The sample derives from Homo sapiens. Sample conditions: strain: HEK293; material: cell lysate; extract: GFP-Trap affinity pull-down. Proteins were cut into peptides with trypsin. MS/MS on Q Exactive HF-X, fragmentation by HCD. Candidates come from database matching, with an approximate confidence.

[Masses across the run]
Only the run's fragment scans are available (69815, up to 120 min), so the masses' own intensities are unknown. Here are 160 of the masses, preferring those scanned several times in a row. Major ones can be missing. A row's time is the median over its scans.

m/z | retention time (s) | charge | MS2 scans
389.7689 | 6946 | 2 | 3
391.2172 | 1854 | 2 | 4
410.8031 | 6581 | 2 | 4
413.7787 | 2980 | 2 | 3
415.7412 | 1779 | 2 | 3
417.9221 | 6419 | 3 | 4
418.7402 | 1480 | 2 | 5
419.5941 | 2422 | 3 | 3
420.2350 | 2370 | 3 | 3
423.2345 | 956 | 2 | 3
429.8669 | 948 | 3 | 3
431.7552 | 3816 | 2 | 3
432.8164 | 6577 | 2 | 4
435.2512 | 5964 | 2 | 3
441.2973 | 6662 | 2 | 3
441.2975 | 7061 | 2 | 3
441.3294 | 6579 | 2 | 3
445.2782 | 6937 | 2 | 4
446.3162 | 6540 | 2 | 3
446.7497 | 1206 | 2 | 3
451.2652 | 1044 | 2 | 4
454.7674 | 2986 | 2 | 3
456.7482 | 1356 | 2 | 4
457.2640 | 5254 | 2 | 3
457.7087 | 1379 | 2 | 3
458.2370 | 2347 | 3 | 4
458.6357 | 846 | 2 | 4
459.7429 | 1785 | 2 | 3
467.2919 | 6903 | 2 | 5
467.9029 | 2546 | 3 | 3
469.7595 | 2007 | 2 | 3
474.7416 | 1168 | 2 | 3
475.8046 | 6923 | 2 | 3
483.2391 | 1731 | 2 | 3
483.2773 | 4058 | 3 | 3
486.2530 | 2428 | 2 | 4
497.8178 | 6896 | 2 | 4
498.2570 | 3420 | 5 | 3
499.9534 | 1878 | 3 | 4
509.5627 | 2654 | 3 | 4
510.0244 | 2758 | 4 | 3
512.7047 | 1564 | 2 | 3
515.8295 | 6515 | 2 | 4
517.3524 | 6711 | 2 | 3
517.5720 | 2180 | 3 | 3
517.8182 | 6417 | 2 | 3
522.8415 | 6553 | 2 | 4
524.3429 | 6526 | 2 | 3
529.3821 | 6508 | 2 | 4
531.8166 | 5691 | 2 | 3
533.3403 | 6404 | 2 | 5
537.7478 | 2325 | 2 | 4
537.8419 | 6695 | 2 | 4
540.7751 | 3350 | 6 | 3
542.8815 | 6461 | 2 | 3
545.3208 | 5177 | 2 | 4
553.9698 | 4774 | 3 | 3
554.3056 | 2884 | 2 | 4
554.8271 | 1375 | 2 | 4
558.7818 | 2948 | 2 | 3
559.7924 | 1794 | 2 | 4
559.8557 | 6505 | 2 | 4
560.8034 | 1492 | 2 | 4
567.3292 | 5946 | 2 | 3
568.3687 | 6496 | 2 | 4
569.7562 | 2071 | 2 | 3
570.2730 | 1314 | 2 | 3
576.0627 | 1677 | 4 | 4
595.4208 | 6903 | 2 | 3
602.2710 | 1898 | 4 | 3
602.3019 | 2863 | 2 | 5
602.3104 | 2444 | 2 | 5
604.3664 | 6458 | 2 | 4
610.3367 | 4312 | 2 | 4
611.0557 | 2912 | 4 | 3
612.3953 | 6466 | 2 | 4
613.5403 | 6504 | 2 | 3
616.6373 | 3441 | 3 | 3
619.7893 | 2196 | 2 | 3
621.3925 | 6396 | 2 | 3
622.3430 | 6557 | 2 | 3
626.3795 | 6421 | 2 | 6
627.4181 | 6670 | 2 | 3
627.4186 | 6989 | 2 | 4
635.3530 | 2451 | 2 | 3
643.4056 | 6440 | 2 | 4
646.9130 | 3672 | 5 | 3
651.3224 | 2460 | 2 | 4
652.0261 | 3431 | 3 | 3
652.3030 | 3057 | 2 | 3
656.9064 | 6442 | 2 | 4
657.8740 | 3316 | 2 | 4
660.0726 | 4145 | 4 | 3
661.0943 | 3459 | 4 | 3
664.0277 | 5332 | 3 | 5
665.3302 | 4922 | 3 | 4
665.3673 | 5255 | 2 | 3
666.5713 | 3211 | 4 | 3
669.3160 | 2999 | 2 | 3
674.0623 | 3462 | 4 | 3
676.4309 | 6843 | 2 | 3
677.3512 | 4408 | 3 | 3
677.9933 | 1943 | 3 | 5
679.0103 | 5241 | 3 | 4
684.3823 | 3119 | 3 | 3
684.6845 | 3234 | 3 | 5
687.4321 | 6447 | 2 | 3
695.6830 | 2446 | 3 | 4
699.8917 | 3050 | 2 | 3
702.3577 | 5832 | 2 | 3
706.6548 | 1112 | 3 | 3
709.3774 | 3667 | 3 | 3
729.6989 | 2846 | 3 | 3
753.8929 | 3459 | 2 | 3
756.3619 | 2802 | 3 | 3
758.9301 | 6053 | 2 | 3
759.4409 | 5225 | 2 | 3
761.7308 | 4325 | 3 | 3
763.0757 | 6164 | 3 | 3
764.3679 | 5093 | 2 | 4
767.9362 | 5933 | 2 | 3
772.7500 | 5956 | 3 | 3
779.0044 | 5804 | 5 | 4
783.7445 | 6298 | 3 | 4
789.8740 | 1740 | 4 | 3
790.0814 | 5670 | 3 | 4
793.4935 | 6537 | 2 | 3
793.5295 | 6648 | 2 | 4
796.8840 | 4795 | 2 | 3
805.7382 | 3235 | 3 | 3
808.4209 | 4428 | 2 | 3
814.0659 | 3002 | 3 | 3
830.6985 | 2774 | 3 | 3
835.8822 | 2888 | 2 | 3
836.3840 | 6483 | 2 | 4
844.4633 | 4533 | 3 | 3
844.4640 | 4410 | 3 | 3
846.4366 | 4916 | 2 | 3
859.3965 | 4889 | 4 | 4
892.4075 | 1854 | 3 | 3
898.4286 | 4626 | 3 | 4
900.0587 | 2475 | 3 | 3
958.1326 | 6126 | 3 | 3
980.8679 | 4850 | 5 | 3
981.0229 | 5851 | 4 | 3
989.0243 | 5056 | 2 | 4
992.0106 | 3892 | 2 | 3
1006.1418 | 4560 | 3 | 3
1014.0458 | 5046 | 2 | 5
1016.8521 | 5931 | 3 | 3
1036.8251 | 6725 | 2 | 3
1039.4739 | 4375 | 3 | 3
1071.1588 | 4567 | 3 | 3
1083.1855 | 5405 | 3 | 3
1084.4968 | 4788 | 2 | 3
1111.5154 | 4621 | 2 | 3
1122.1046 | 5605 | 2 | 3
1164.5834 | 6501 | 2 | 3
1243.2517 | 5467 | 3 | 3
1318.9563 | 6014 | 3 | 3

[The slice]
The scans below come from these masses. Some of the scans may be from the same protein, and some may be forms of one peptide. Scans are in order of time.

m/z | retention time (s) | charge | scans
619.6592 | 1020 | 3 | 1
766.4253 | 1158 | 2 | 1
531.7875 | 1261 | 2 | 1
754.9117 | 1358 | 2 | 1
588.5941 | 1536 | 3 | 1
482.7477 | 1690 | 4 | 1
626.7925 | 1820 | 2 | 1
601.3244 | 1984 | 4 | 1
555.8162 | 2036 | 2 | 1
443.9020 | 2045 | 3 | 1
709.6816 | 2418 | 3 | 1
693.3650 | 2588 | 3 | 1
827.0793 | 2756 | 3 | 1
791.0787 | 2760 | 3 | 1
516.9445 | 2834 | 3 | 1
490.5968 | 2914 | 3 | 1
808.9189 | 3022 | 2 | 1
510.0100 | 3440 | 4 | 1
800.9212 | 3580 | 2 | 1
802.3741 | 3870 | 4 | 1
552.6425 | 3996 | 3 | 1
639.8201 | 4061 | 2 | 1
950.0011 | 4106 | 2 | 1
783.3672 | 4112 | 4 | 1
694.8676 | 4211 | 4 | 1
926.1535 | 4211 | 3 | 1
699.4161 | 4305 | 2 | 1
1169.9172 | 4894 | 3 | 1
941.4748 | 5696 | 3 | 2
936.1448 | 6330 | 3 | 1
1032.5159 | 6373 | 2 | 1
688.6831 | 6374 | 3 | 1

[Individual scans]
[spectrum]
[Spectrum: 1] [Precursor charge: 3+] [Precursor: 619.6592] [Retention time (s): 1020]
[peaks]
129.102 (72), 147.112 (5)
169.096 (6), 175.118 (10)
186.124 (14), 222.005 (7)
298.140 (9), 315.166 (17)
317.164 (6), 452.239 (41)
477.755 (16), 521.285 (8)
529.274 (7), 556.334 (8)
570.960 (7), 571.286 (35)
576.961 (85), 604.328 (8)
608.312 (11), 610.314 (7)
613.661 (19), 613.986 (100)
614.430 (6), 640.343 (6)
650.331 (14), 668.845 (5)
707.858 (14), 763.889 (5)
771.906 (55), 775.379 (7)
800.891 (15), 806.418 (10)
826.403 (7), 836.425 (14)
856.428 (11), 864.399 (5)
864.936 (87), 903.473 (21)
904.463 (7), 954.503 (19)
Fragment matches:
129.102	y1-18
147.112	y1
169.096	b2-17
186.124	b2
452.239	b9^2+
477.755	y9^2+
576.961	y17^3+
613.661	parent-18^3+
613.986	parent-17^3+
836.425	y16^2+
856.428	y17-17^2+
864.936	y17^2+
903.473	b9
954.503	y9
Rank 1: KGSLKNGSMGSPVNQQPK
Chance of being right: 0.60

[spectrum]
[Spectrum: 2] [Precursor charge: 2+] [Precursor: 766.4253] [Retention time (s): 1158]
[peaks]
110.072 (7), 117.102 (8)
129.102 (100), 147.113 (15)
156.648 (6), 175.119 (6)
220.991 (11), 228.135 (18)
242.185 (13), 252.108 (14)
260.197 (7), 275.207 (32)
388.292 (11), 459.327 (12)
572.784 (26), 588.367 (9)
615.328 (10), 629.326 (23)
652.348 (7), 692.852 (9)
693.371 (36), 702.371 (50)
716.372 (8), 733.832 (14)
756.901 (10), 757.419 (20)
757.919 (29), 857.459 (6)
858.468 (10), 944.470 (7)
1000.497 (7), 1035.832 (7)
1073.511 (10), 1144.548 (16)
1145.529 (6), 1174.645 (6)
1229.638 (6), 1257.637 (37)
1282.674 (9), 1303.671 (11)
Fragment matches:
129.102	y1-18
147.113	y1
242.185	int LK
275.207	y2
388.292	y3
459.327	y4
572.784	b10^2+
629.326	b11^2+
693.371	b12^2+
757.419	parent-18^2+
757.919	parent-17^2+
1073.511	b9
1144.548	b10
1257.637	b11
Rank 1: REFDLSDPLALKK
Chance of being right: 0.40

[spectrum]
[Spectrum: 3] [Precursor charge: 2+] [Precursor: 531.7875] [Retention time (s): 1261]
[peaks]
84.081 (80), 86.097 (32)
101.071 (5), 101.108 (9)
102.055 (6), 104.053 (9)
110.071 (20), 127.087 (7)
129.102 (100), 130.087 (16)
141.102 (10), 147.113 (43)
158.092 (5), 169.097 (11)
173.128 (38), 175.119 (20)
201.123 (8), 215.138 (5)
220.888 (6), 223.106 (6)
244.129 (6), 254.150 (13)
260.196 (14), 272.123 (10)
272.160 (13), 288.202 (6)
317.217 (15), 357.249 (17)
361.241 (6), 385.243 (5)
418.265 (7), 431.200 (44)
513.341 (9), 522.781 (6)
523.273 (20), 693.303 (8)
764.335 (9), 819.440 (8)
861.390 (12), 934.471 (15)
Fragment matches:
84.081	imm. K-17
86.097	imm. L/I
101.108	a1
102.055	imm. E
129.102	y1-18
130.087	y1-17
147.113	y1
244.129	b2
260.196	y2
361.241	y3
522.781	parent-18^2+
523.273	parent-17^2+
819.440	y7
934.471	y8
Rank 1: KDTEVETLK
Chance of being right: 0.99

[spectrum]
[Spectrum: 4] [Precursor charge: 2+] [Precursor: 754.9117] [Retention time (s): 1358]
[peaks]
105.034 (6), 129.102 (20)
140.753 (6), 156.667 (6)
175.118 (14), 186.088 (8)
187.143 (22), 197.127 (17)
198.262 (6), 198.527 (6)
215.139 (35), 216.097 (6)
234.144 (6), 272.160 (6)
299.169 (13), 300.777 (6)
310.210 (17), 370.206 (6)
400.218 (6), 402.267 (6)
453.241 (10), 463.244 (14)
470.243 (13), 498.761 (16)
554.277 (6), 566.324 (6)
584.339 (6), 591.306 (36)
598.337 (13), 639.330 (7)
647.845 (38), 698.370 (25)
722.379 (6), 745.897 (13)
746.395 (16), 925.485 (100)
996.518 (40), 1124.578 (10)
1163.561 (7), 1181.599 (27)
Fragment matches:
175.118	y1
186.088	int GQ
187.143	a2
197.127	b2-18
215.139	b2
272.160	int TIG
299.169	int IGQ
310.210	b3-18
370.206	int IGQA
400.218	int TIGQ
463.244	y8^2+
470.243	y4
498.761	y9^2+
554.277	y10-17^2+
566.324	b6-18
584.339	b6
591.306	y11^2+
598.337	y5
639.330	y12-17^2+
647.845	y12^2+
698.370	y13^2+
745.897	parent-18^2+
746.395	parent-17^2+
925.485	y8
996.518	y9
1124.578	y10
1181.599	y11
Rank 1: ITIGQAPTEKGHTR
Chance of being right: 0.99

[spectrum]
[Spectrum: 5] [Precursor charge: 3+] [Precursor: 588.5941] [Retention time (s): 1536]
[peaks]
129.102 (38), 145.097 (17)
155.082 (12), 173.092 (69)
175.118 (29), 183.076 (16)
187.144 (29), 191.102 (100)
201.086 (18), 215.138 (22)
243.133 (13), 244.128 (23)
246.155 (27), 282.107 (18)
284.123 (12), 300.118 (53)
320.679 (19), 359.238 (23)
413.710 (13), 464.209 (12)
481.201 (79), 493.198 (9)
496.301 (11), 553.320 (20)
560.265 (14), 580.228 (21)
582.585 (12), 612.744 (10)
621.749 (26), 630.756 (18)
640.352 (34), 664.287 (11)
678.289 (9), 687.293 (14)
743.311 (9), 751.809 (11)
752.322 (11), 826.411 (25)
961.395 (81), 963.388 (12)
Fragment matches: nothing assigned
Rank 1: none found

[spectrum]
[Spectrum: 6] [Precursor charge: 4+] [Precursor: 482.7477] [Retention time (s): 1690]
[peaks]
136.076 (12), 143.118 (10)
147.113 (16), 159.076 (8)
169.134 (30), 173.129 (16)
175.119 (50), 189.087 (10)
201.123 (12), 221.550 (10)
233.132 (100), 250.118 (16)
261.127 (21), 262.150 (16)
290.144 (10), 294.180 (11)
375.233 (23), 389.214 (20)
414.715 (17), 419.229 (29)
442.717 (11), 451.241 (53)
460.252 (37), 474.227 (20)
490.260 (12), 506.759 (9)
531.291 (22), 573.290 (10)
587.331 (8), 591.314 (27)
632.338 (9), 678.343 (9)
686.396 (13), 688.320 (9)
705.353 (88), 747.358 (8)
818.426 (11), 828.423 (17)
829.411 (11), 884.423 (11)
Fragment matches:
175.119	y1
290.144	y2
389.214	y3
442.717	y8^2+
460.252	y4
474.227	b4
506.759	y9^2+
531.291	y5
573.290	b5
591.314	b10^2+
632.338	y6
678.343	y12^2+
747.358	y7
884.423	y8
Rank 1: KDTEVETLKHDTAAVDR
Chance of being right: 0.99

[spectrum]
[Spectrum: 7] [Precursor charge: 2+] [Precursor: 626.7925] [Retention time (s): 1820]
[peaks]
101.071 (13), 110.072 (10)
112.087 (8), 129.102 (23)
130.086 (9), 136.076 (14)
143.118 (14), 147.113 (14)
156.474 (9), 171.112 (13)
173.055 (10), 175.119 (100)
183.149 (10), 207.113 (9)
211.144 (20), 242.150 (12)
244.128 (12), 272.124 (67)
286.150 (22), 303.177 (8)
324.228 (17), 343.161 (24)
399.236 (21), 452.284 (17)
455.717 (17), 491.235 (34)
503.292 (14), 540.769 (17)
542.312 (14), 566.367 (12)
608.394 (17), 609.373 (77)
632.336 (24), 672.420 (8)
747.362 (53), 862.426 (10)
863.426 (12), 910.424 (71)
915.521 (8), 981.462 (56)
Fragment matches:
112.087	imm. R-17
136.076	imm. Y
143.118	int VA-28
171.112	int VA
173.055	b2
175.119	y1
244.128	a3
272.124	b3
286.150	y2-18
343.161	b4
455.717	y7^2+
491.235	y8^2+
503.292	y4
540.769	y9^2+
632.336	y5
747.362	y6
910.424	y7
981.462	y8
Rank 1: GDVAYDEAKER
Chance of being right: 0.99

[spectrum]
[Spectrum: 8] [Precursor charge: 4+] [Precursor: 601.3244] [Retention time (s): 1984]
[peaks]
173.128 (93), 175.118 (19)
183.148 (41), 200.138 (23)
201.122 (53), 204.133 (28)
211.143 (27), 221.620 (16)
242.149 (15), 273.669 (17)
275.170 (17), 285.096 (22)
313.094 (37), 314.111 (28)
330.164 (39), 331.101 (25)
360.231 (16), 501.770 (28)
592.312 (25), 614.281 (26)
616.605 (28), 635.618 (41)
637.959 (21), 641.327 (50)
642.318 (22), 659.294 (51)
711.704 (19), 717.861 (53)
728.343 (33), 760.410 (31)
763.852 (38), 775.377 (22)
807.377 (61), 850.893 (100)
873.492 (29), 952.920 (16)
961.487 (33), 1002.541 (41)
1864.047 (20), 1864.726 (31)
Fragment matches:
204.133	y2
275.170	y3
641.327	y19^3+
717.861	y15^2+
775.377	y16^2+
961.487	y19^2+
Rank 1: AAKPLPFKDPNFVHSGHGGAVAGK
Chance of being right: 0.60

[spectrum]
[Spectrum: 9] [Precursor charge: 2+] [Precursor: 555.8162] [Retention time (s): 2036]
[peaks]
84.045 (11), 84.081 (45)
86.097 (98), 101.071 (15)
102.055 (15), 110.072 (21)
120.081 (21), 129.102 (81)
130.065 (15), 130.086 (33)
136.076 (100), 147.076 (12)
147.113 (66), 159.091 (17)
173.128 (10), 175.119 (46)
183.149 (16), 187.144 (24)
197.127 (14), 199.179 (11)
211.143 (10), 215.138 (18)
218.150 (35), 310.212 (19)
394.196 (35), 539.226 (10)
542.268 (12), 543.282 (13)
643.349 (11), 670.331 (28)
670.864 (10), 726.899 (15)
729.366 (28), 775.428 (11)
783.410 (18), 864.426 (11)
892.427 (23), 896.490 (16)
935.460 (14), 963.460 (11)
Fragment matches:
84.045	imm. E-18
86.097	imm. L/I
101.071	imm. Q
102.055	imm. E
110.072	imm. H
175.119	y1
187.144	a2
197.127	b2-18
215.138	b2
310.212	b3-18
542.268	y4
670.331	y5
783.410	y6
896.490	y7
Rank 1: LTLLQETHR
Chance of being right: 0.99

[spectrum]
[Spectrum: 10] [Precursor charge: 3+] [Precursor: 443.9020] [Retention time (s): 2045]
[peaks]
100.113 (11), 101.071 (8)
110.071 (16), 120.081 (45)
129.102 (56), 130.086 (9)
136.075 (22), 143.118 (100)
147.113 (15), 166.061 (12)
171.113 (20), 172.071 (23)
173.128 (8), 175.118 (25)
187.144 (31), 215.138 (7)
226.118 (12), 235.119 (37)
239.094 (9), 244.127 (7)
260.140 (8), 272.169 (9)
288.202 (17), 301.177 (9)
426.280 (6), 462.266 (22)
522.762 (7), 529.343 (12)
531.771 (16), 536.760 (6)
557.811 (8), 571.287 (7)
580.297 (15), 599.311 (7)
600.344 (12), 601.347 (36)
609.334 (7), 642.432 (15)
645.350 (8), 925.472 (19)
Fragment matches:
101.071	imm. Q
110.071	imm. H
120.081	imm. F
143.118	a2
171.113	b2
175.118	y1
235.119	int PH
288.202	y2
462.266	y4
522.762	y9-18^2+
531.771	y9^2+
571.287	y10-18^2+
580.297	y10^2+
609.334	y5
925.472	y8
Rank 1: GIPHSQTFSSIR
Chance of being right: 0.99

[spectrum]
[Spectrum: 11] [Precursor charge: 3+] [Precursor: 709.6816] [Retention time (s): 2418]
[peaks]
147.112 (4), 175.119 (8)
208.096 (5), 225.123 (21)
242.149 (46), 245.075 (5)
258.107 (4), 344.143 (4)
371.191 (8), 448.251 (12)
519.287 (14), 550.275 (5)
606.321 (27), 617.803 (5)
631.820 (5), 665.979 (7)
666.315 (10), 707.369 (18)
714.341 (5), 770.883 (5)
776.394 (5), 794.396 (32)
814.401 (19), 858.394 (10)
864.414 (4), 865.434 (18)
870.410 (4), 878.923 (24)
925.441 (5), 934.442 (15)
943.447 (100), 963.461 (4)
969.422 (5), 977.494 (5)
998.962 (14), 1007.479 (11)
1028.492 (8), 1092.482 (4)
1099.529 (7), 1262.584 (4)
Fragment matches:
175.119	y1
225.123	b2-17
242.149	b2
258.107	int QE
371.191	b3
448.251	y4
519.287	y5
550.275	b9^2+
606.321	y6
707.369	y7
714.341	y13^2+
770.883	y14^2+
776.394	y8-18
794.396	y8
814.401	y15^2+
865.434	y9
870.410	y16-17^2+
878.923	y16^2+
934.442	y17-18^2+
943.447	y17^2+
998.962	y18-17^2+
1007.479	y18^2+
1028.492	y10
1099.529	b9
1262.584	b10
Rank 1: LQEESLRQDYASTSASVSR
Chance of being right: 0.99

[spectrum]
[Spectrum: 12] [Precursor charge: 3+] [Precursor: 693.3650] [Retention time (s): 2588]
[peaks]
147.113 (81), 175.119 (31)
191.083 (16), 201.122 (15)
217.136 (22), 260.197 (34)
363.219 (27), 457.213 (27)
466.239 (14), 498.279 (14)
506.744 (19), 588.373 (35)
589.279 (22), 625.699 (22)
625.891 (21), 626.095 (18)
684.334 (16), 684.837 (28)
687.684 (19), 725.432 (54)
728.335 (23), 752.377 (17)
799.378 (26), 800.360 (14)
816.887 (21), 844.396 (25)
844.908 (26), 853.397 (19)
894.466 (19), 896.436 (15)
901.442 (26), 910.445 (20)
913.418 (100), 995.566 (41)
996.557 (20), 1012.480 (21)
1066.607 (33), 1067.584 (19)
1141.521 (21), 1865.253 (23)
Fragment matches:
147.113	y1
201.122	b3^2+
217.136	a2
260.197	y2
363.219	y7^2+
457.213	b8^2+
498.279	b4
506.744	b9^2+
588.373	y6
687.684	parent-17^3+
725.432	y7
728.335	b6
799.378	b7
844.396	b17-18^2+
844.908	b17-17^2+
853.397	b17^2+
901.442	b18-17^2+
913.418	b8
995.566	y10
1012.480	b9
1066.607	y11
Rank 1: IMRPDDANVAGNVHGGTILK
Chance of being right: 0.99

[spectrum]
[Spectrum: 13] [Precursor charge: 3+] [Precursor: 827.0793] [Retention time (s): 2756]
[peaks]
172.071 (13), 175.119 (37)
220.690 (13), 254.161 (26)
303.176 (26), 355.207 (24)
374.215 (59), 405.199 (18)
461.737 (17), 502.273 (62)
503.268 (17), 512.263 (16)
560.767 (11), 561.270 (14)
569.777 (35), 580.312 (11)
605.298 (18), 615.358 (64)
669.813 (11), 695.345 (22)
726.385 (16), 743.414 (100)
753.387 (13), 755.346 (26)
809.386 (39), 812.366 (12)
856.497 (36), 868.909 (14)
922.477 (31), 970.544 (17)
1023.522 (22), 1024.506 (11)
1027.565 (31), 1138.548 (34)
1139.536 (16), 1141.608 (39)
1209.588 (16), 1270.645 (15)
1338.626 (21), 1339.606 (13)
Fragment matches:
172.071	int NG
175.119	y1
254.161	b2
303.176	y2
355.207	b3
374.215	y3
405.199	b7^2+
461.737	b8^2+
502.273	y4
512.263	b9^2+
560.767	b10-18^2+
561.270	b10-17^2+
569.777	b10^2+
580.312	b5
605.298	b11^2+
615.358	y5
669.813	b12^2+
695.345	b6
726.385	y6-17
743.414	y6
755.346	b14^2+
809.386	b7
812.366	b15^2+
856.497	y7
868.909	b16^2+
922.477	b8
970.544	y8
1023.522	b9
1027.565	y9
1138.548	b10
1141.608	y10
1209.588	b11
1270.645	y11
1338.626	b12
Rank 1: RPTPQDNLTDAENGNIQLQAQR
Chance of being right: 0.99

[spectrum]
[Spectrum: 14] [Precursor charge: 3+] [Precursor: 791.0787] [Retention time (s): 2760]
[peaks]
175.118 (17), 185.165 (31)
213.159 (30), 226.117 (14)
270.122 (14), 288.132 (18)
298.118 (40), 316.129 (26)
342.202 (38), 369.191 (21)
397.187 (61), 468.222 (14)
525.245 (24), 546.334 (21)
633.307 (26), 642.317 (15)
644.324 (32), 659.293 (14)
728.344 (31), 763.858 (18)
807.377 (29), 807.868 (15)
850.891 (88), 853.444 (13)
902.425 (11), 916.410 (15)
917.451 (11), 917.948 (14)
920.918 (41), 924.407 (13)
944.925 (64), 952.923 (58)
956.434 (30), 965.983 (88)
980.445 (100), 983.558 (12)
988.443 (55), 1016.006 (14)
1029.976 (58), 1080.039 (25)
Fragment matches:
185.165	a2
213.159	b2
342.202	b3
917.451	y15^2+
917.948	y15^2+ M+1
965.983	y16^2+
1080.039	y18^2+
Rank 1: VLEVPPVVYSRQEQEEEGRK
Chance of being right: 0.60

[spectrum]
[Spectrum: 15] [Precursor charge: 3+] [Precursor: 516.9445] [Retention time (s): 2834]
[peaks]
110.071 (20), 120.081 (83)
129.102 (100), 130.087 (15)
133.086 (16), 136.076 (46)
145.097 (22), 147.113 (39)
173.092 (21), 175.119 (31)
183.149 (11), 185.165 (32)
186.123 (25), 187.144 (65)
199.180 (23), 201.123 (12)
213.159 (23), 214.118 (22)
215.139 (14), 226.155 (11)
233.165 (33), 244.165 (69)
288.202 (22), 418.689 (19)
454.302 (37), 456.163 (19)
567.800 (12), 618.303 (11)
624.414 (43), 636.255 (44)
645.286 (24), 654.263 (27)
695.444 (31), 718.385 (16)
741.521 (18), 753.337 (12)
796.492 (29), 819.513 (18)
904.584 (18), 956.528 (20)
Fragment matches:
110.071	imm. H
129.102	y1-18
130.087	y1-17
147.113	y1
226.155	y2-18
244.165	y2
418.689	b9-18^2+
454.302	y4
456.163	b5
636.255	b7-18
654.263	b7
695.444	y7
753.337	b8
796.492	y8
Rank 1: M(ox)HGGGPTVTAGLPLPK
Chance of being right: 0.99

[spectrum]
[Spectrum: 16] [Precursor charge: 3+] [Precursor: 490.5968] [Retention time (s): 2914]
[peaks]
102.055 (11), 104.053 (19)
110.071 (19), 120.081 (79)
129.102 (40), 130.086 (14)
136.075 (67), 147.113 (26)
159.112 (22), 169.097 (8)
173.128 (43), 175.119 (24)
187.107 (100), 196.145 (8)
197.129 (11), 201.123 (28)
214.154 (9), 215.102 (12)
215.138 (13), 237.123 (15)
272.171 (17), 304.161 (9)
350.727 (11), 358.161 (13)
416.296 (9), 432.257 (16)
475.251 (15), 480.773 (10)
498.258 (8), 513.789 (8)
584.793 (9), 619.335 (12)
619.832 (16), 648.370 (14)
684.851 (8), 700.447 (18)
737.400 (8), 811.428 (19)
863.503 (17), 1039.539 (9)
Fragment matches:
136.075	imm. Y
175.119	y1
187.107	a2
215.102	b2
350.727	y6^2+
416.296	y3
432.257	y7^2+
513.789	y8^2+
619.335	y10-18^2+
619.832	y10-17^2+
700.447	y6
863.503	y7
Rank 1: DVQTYYGQVLKR
Chance of being right: 0.99

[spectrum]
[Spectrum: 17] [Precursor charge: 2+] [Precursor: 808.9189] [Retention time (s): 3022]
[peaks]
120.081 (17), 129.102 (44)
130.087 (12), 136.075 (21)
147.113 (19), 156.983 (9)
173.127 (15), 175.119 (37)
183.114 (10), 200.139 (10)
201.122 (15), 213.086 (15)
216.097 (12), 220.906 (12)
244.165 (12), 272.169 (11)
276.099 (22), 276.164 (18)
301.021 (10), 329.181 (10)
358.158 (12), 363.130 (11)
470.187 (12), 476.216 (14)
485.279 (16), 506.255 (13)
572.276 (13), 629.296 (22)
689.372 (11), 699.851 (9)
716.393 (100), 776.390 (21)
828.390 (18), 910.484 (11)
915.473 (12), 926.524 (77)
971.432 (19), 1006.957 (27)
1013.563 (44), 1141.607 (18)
Fragment matches:
173.127	a2
175.119	y1
183.114	b2-18
201.122	b2
216.097	int SQ
276.099	int QM(ox)
276.164	y2
329.181	b3
363.130	int SQM(ox)
476.216	b4
506.255	y4
699.851	y12-18^2+
716.393	y6
926.524	y8
1013.563	y9
1141.607	y10
Rank 1: LSQM(ox)QSPIPLTETR
Chance of being right: 0.99

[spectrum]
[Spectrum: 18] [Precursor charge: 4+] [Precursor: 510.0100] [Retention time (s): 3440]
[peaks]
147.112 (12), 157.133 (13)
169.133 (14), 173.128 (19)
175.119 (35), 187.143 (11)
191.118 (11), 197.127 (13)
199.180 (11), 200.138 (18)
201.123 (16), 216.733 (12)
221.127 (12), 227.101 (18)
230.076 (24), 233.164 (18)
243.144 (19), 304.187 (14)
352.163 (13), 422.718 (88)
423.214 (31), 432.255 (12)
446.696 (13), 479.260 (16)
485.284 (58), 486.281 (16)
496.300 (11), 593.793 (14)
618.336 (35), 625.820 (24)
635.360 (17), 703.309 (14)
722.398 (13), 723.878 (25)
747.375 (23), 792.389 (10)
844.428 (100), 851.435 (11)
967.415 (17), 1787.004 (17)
Fragment matches:
175.119	y1
227.101	int PE
230.076	int ND
233.164	a2
422.718	y6^2+
432.255	y3
479.260	y7^2+
593.793	y9^2+
618.336	y4
635.360	b5
722.398	b6
747.375	y5
844.428	y6
851.435	b7
Rank 1: LFRFASENDLPEWKER
Chance of being right: 0.99

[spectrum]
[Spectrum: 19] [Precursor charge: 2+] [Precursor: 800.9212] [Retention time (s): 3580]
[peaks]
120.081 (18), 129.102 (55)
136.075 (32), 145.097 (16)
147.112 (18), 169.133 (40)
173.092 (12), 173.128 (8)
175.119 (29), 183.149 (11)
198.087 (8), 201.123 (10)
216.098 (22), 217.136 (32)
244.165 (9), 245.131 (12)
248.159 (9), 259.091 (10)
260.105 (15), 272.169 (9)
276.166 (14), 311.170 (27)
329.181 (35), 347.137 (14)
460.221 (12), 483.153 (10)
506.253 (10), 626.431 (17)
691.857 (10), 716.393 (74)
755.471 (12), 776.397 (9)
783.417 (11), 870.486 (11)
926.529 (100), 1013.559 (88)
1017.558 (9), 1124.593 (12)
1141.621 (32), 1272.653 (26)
Relative to scan 17, this peptide measures about 16.00 Da lighter. Recurring here: that scan's b3, y1, y2, y4, y6, y8, y9 and y10. Shifted by that mass: scan 17's b4 to 460.221.
Fragment matches:
173.128	a2
175.119	y1
198.087	int SQ-18
201.123	b2
216.098	int SQ
260.105	int QM
276.166	y2
311.170	b3-18
329.181	b3
347.137	int SQM
460.221	b4
506.253	y4
691.857	y12-18^2+
716.393	y6
926.529	y8
1013.559	y9
1124.593	y10-17
1141.621	y10
1272.653	y11
Rank 1: LSQMQSPIPLTETR
Chance of being right: 0.99

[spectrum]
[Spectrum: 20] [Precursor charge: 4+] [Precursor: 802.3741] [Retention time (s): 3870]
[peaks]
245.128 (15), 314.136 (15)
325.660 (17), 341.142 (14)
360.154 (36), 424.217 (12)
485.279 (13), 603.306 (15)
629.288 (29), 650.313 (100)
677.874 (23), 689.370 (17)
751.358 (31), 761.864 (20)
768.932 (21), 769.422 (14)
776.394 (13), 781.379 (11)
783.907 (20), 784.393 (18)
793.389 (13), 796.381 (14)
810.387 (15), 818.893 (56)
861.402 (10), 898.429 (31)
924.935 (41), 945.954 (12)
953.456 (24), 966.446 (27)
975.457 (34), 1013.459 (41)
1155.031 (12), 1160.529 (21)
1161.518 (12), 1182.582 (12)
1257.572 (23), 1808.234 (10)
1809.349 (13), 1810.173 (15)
Fragment matches:
650.313	y10^2+
861.402	b7
953.456	y7-18
Rank 1: IFDENELELLM(ox)CGLGDVDVNDWREHTK
Chance of being right: 0.60

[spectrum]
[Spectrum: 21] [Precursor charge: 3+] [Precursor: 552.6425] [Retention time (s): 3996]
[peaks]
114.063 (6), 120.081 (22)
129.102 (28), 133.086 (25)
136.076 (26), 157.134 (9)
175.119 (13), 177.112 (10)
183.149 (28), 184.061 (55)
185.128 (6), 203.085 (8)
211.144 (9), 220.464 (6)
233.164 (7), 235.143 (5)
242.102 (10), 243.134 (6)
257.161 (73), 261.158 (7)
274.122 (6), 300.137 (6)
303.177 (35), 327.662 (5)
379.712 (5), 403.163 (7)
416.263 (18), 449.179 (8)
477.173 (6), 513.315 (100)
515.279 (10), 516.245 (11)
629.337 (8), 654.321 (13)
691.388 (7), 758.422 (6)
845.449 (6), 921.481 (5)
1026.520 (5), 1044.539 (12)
Fragment matches:
157.134	int IA-28
175.119	y1
183.149	int PI-28
185.128	int IA
211.144	int PI
243.134	int LE
257.161	y5^2+
274.122	b3
303.177	y3
403.163	b4
416.263	y4
513.315	y5
516.245	b5
629.337	b6
1026.520	b10-18
1044.539	b10
Rank 1: GCLELIKETGVPIAGR
Chance of being right: 0.99

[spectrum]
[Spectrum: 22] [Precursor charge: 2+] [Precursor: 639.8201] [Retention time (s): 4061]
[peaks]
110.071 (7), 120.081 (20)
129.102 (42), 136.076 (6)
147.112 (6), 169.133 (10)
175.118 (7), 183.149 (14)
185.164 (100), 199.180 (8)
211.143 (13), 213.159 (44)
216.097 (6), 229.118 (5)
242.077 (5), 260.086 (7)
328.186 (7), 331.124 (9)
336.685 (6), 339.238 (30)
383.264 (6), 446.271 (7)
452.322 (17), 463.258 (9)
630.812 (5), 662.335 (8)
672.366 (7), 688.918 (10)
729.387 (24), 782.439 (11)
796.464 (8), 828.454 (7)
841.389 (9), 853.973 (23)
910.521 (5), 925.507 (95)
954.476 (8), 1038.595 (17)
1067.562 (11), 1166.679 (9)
Fragment matches:
120.081	imm. F
129.102	y1-18
147.112	y1
630.812	parent-18^2+
662.335	y6
Rank 1: QGFGNLPICMAK
Chance of being right: 0.60
Another precursor seems to contribute: VLDSGAPIKIPVGPETLGR (3+, m/z 640.37): y1 175.118, b2 213.159, b3 328.186, y4 446.271, y6 672.366, y7 729.387, y8 828.454, y9 925.507, y10 1038.595

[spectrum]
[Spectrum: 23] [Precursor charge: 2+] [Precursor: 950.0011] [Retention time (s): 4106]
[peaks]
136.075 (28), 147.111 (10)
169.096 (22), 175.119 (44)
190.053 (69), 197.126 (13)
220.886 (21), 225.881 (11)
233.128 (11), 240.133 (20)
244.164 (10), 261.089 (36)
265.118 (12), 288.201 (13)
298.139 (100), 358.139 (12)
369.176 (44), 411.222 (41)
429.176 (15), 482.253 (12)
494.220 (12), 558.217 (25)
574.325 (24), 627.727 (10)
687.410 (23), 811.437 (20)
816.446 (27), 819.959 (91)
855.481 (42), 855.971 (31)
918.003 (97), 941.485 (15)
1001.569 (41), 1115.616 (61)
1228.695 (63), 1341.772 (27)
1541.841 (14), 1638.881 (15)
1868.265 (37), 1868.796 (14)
Fragment matches:
169.096	int AP
175.119	y1
190.053	b1
240.133	int APA
261.089	b2
288.201	y2
298.139	int PAE
358.139	b3
369.176	int APAE
411.222	int PAEI
429.176	b4
494.220	b5-64
558.217	b5
574.325	y5
687.410	y6
811.437	y15-17^2+
816.446	y7
819.959	y15^2+
855.481	y16^2+
918.003	parent-64^2+
941.485	parent-17^2+
1001.569	y9
1115.616	y10
1228.695	y11
1341.772	y12
1541.841	y14
1638.881	y15
Rank 1: (ac)-M(ox)APAEILNGKEISAQIR
Chance of being right: 0.99

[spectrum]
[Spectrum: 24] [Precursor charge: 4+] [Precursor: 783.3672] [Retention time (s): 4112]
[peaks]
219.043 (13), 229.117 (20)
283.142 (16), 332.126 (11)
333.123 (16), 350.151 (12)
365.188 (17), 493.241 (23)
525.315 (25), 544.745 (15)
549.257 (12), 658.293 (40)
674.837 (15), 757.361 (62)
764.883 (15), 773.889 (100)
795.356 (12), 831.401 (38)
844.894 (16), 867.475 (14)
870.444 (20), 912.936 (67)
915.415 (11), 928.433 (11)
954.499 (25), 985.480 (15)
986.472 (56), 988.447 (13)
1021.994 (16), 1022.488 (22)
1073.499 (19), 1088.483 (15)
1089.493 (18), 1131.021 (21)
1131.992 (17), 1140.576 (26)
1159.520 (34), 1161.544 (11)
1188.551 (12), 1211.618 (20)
Fragment matches:
219.043	int DC
229.117	int LD
332.126	int LDC
493.241	b9^2+
525.315	y4
544.745	b10^2+
658.293	b6
674.837	y12^2+
757.361	b7
764.883	y14-18^2+
773.889	y14^2+
831.401	y15^2+
867.475	y8
870.444	b8
912.936	y16^2+
954.499	y9
985.480	b9
986.472	y17^2+
1021.994	y18^2+
1022.488	y18^2+ M+1
1073.499	y19^2+
1088.483	b10
1089.493	b10 M+1
1131.021	y20^2+
1140.576	y10
1159.520	b11
1211.618	y11
Rank 1: YQHTGAVLDCAFYDPTHAWSGGLDHQLK
Chance of being right: 0.99

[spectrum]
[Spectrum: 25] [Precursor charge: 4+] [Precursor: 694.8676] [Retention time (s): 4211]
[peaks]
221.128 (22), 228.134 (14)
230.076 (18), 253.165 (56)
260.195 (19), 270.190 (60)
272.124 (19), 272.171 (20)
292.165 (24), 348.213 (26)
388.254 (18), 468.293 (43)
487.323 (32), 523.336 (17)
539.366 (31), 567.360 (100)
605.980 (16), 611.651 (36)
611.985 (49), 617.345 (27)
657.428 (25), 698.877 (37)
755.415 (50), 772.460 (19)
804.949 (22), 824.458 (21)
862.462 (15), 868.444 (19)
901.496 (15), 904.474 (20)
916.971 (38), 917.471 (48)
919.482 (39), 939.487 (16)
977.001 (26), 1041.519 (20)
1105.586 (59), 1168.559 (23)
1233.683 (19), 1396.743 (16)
Fragment matches:
228.134	int VQ
230.076	int DGG
253.165	b2-17
260.195	y2
270.190	b2
272.124	int GDV
292.165	int YK
348.213	b6^2+
388.254	y3
468.293	b4
487.323	y4
539.366	a5
567.360	b5
617.345	y11^2+
657.428	y6
698.877	y12^2+
755.415	y13^2+
772.460	y7
804.949	y14^2+
824.458	b7
862.462	y15^2+
901.496	y8
919.482	y17^2+
939.487	b8
977.001	y18^2+
1041.519	y19^2+
1105.586	y10
1168.559	b11
1233.683	y11
1396.743	y12
Rank 1: IRPTVQEDGGDVIYKGFEDGIVQLK
Chance of being right: 0.99

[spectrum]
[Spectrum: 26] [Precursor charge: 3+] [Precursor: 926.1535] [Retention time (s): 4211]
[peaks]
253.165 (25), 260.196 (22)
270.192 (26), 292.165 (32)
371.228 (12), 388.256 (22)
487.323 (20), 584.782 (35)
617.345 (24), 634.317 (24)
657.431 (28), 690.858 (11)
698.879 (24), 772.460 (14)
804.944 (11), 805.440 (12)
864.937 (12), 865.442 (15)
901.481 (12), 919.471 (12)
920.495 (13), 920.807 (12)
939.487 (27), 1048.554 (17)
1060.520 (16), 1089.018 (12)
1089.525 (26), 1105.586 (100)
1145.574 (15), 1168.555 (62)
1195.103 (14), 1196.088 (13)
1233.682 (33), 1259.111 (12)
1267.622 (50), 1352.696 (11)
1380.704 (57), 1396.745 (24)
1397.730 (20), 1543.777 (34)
Same neutral mass as scan 25, in a different charge state and at about the same time. The peaks in common include that scan's y8, y10, y11, y11^2+, y12, y12^2+, y14^2+ and y17^2+.
Fragment matches:
253.165	b2-17
260.196	y2
270.192	b2
292.165	int YK
371.228	y3-17
388.256	y3
487.323	y4
584.782	b11^2+
617.345	y11^2+
634.317	b12^2+
657.431	y6
690.858	b13^2+
698.879	y12^2+
772.460	y7
804.944	y14^2+
805.440	y14^2+ M+1
864.937	b16^2+
865.442	b16^2+ M+1
901.481	y8
919.471	y17^2+
920.495	parent-17^3+
939.487	b8
1048.554	y9
1060.520	b19^2+
1089.018	b20^2+
1089.525	b20^2+ M+1
1105.586	y10
1145.574	b21^2+
1168.555	b11
1195.103	b22^2+
1233.682	y11
1259.111	b23^2+
1267.622	b12
1380.704	b13
1396.745	y12
1543.777	b14
Rank 1: IRPTVQEDGGDVIYKGFEDGIVQLK
Chance of being right: 0.99

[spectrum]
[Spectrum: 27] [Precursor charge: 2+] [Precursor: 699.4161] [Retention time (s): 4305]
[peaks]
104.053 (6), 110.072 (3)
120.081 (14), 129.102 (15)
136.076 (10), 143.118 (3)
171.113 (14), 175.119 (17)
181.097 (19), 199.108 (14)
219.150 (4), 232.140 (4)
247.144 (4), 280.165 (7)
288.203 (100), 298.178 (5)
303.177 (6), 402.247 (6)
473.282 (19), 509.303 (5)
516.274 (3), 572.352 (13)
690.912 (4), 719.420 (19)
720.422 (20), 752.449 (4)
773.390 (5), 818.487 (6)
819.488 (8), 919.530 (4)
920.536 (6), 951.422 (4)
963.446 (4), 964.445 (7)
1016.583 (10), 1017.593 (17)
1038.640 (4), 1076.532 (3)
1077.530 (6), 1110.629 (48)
Fragment matches:
120.081	imm. F
171.113	a2
175.119	y1
181.097	b2-18
199.108	b2
288.203	y2
1110.629	b10
Rank 1: PTGFILPIRDIR
Chance of being right: 0.70

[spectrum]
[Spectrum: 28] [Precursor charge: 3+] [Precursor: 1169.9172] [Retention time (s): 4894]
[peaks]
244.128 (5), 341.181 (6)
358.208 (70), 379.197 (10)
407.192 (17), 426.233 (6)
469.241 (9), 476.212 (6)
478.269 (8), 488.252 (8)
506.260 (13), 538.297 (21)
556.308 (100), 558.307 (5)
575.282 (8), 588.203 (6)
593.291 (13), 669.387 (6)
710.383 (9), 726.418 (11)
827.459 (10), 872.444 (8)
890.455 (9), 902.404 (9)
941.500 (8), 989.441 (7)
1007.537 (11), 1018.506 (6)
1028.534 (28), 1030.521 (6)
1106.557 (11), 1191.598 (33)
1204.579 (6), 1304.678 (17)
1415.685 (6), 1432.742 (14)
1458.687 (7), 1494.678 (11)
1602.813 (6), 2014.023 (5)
Fragment matches:
244.128	b3
341.181	y3-17
358.208	y3
379.197	a4
407.192	b4
426.233	int PTVQ
469.241	int PLSNG
488.252	b5-18
506.260	b5
538.297	y5-18
556.308	y5
575.282	b6-18
593.291	b6
669.387	y6
726.418	y7
827.459	y8
872.444	b9-18
890.455	b9
941.500	y9
1007.537	y19^2+
1018.506	b10
1028.534	y10
1191.598	y11
1304.678	y12
1432.742	y13
1494.678	b15
Rank 1: ATAYVSPTVQGSSNMPLSNGLQLYSNTGIPTPNK
Chance of being right: 0.99

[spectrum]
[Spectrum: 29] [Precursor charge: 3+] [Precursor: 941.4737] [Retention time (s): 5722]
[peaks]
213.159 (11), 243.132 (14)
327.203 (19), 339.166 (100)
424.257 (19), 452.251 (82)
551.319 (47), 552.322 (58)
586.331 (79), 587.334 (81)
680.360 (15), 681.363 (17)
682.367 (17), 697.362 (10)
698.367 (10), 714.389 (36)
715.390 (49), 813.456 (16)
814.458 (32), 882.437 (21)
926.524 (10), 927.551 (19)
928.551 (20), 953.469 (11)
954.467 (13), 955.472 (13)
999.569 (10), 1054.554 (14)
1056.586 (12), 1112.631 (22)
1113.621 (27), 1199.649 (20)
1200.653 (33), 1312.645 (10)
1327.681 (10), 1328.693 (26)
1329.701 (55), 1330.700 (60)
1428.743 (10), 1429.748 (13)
Fragment matches:
813.456	b8
Rank 1: ASFITPVPGGVGPMTVAMLM(ox)QSTVESAK
Chance of being right: 0.20
Other contenders: VSPDMAIFITMNPGYAGRSNLPDNLK at M+1 - 0.20; ASFITPVPGGVGPMTVAM(ox)LMQSTVESAK - 0.15; ASFITPVPGGVGPM(ox)TVAMLMQSTVESAK - 0.10

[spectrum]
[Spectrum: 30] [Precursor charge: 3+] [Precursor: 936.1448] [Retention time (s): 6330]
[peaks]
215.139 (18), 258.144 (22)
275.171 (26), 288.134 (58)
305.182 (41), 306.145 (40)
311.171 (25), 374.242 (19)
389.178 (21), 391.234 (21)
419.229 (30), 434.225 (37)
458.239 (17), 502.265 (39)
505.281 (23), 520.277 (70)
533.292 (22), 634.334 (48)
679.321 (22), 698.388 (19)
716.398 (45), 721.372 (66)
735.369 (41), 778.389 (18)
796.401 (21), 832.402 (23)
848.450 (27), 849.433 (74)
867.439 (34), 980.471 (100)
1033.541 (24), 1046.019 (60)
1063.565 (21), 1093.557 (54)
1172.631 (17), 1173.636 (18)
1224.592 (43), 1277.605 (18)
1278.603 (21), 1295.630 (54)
Fragment matches:
215.139	int IT
258.144	y5-18^2+
288.134	b3-18
305.182	y3
306.145	b3
311.171	int VPGG
391.234	a4
419.229	b4
434.225	y4
502.265	b5-18
520.277	b5
533.292	y5
634.334	y6
698.388	b7-18
716.398	b7
721.372	y7
832.402	y8-17
849.433	y8
980.471	y9
1046.019	y21^2+
1093.557	y10
1224.592	y11
1278.603	y12-17
1295.630	y12
Rank 1: ASFITPVPGGVGPMTVAMLMQSTVESAK
Chance of being right: 0.99

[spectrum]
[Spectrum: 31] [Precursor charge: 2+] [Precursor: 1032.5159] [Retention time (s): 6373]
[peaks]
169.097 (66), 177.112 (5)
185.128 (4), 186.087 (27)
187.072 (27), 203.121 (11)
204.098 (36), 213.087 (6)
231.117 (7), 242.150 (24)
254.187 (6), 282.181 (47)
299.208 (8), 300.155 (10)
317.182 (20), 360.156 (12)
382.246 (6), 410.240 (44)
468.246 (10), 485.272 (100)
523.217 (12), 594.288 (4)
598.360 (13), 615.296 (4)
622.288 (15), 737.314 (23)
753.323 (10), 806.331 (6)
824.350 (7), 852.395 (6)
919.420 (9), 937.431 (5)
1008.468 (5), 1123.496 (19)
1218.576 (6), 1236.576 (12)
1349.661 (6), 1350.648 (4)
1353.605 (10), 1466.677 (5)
Fragment matches:
169.097	int PA
185.128	int IA
186.087	y2-18
187.072	y2-17
203.121	a2
204.098	y2
213.087	int PD
231.117	b2
242.150	int LQ
282.181	int LPA
300.155	y3-17
317.182	y3
360.156	int PDF
410.240	int PALQ
468.246	y5-17
485.272	y5
523.217	int PDFY
598.360	y6
622.288	int PDFYV
737.314	int PDFYVD
753.323	b6
852.395	b7
1353.605	b12
1466.677	b13
Rank 1: MVPDFYVDSIADLLPALQG
Chance of being right: 0.90

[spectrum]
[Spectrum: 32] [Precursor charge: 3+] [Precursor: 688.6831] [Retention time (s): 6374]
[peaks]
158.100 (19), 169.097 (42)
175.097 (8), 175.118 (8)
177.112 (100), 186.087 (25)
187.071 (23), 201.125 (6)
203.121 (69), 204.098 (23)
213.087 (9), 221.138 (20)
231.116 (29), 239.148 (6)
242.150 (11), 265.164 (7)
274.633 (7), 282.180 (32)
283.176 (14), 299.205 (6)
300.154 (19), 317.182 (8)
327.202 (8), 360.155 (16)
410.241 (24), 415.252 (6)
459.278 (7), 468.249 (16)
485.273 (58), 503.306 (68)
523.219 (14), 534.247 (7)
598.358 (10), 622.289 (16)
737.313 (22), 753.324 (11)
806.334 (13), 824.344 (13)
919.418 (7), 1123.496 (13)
The same neutral mass as scan 31, at another charge and at about the same time. The peaks in common include scan 31's b2, b6, y2, y3, y5 and y6.
Fragment matches:
186.087	y2-18
187.071	y2-17
203.121	a2
204.098	y2
231.116	b2
282.180	int LPA
300.154	y3-17
317.182	y3
360.155	int PDF
410.241	int PALQ
468.249	y5-17
485.273	y5
523.219	int PDFY
598.358	y6
622.289	int PDFYV
737.313	int PDFYVD
753.324	b6
Rank 1: MVPDFYVDSIADLLPALQG
Chance of being right: 0.90

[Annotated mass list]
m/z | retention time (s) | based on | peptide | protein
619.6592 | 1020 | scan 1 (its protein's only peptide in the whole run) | KGSLKNGSMGSPVNQQPK (uncertain) | FAM219A, if the peptide is right (rests on one peptide)
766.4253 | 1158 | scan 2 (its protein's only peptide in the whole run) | REFDLSDPLALKK (only a guess) | RIBC2, if the peptide is right (rests on one peptide)
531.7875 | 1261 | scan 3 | KDTEVETLK | ZWILCH
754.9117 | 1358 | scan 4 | ITIGQAPTEKGHTR | MTHFD1
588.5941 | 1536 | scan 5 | unassigned | -
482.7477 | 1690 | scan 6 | KDTEVETLKHDTAAVDR | ZWILCH
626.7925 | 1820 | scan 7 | GDVAYDEAKER | MTHFD1
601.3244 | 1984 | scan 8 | AAKPLPFKDPNFVHSGHGGAVAGK (uncertain) | INO80C, if the peptide is right
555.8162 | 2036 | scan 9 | LTLLQETHR | GCFC2
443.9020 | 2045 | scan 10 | GIPHSQTFSSIR | SLAIN1
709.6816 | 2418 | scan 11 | LQEESLRQDYASTSASVSR | SLAIN1
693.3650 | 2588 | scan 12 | IMRPDDANVAGNVHGGTILK | ACOT7
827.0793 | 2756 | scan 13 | RPTPQDNLTDAENGNIQLQAQR | NEDD4
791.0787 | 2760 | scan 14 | VLEVPPVVYSRQEQEEEGRK (uncertain) | ACOT7, if the peptide is right
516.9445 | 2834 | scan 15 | M(ox)HGGGPTVTAGLPLPK | MTHFD1
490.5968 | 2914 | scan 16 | DVQTYYGQVLKR | AS3MT
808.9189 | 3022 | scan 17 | LSQM(ox)QSPIPLTETR | CTU2
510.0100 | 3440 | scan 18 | LFRFASENDLPEWKER | RANBP1
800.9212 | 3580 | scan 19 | LSQMQSPIPLTETR | CTU2
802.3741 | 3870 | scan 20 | IFDENELELLM(ox)CGLGDVDVNDWREHTK (uncertain) | NEDD4, if the peptide is right
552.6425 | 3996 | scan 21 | GCLELIKETGVPIAGR | MTHFD1
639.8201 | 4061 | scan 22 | QGFGNLPICMAK (uncertain) | MTHFD1 (or a close relative), if the peptide is right
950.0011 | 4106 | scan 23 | (ac)-M(ox)APAEILNGKEISAQIR | MTHFD1
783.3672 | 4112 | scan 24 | YQHTGAVLDCAFYDPTHAWSGGLDHQLK | BUB3
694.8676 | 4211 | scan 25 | IRPTVQEDGGDVIYKGFEDGIVQLK | NFU1
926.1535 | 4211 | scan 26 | IRPTVQEDGGDVIYKGFEDGIVQLK | NFU1
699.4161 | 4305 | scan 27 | PTGFILPIRDIR (uncertain) | MTHFD1, if the peptide is right
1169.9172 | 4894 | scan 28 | ATAYVSPTVQGSSNMPLSNGLQLYSNTGIPTPNK | SLAIN1
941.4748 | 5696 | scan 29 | ASFITPVPGGVGPMTVAMLM(ox)QSTVESAK (only a guess) | MTHFD1, if the peptide is right
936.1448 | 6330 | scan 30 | ASFITPVPGGVGPMTVAMLMQSTVESAK | MTHFD1
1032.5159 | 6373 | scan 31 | MVPDFYVDSIADLLPALQG | PGP
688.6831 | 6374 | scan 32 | MVPDFYVDSIADLLPALQG | PGP

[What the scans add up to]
- Scans 3 and 6: 2 peptides of Protein zwilch homolog (ZWILCH, Q9H900). These scans cover residues 318-334 of its 591 residues.
- Scans 4, 7, 15, 21, 23 and 30: 6 peptides of C-1-tetrahydrofolate synthase, cytoplasmic (MTHFD1, P11586). These scans cover residues 1-17, 151-166, 254-292, 544-557 and 706-721 of its 935 residues. Scans 22, 27 and 29 may belong here too.
- Scans 10, 11 and 28: 3 peptides of SLAIN motif-containing protein 1 (SLAIN1, Q8ND83). These scans cover residues 280-298, 348-359 and 476-509 of its 568 residues.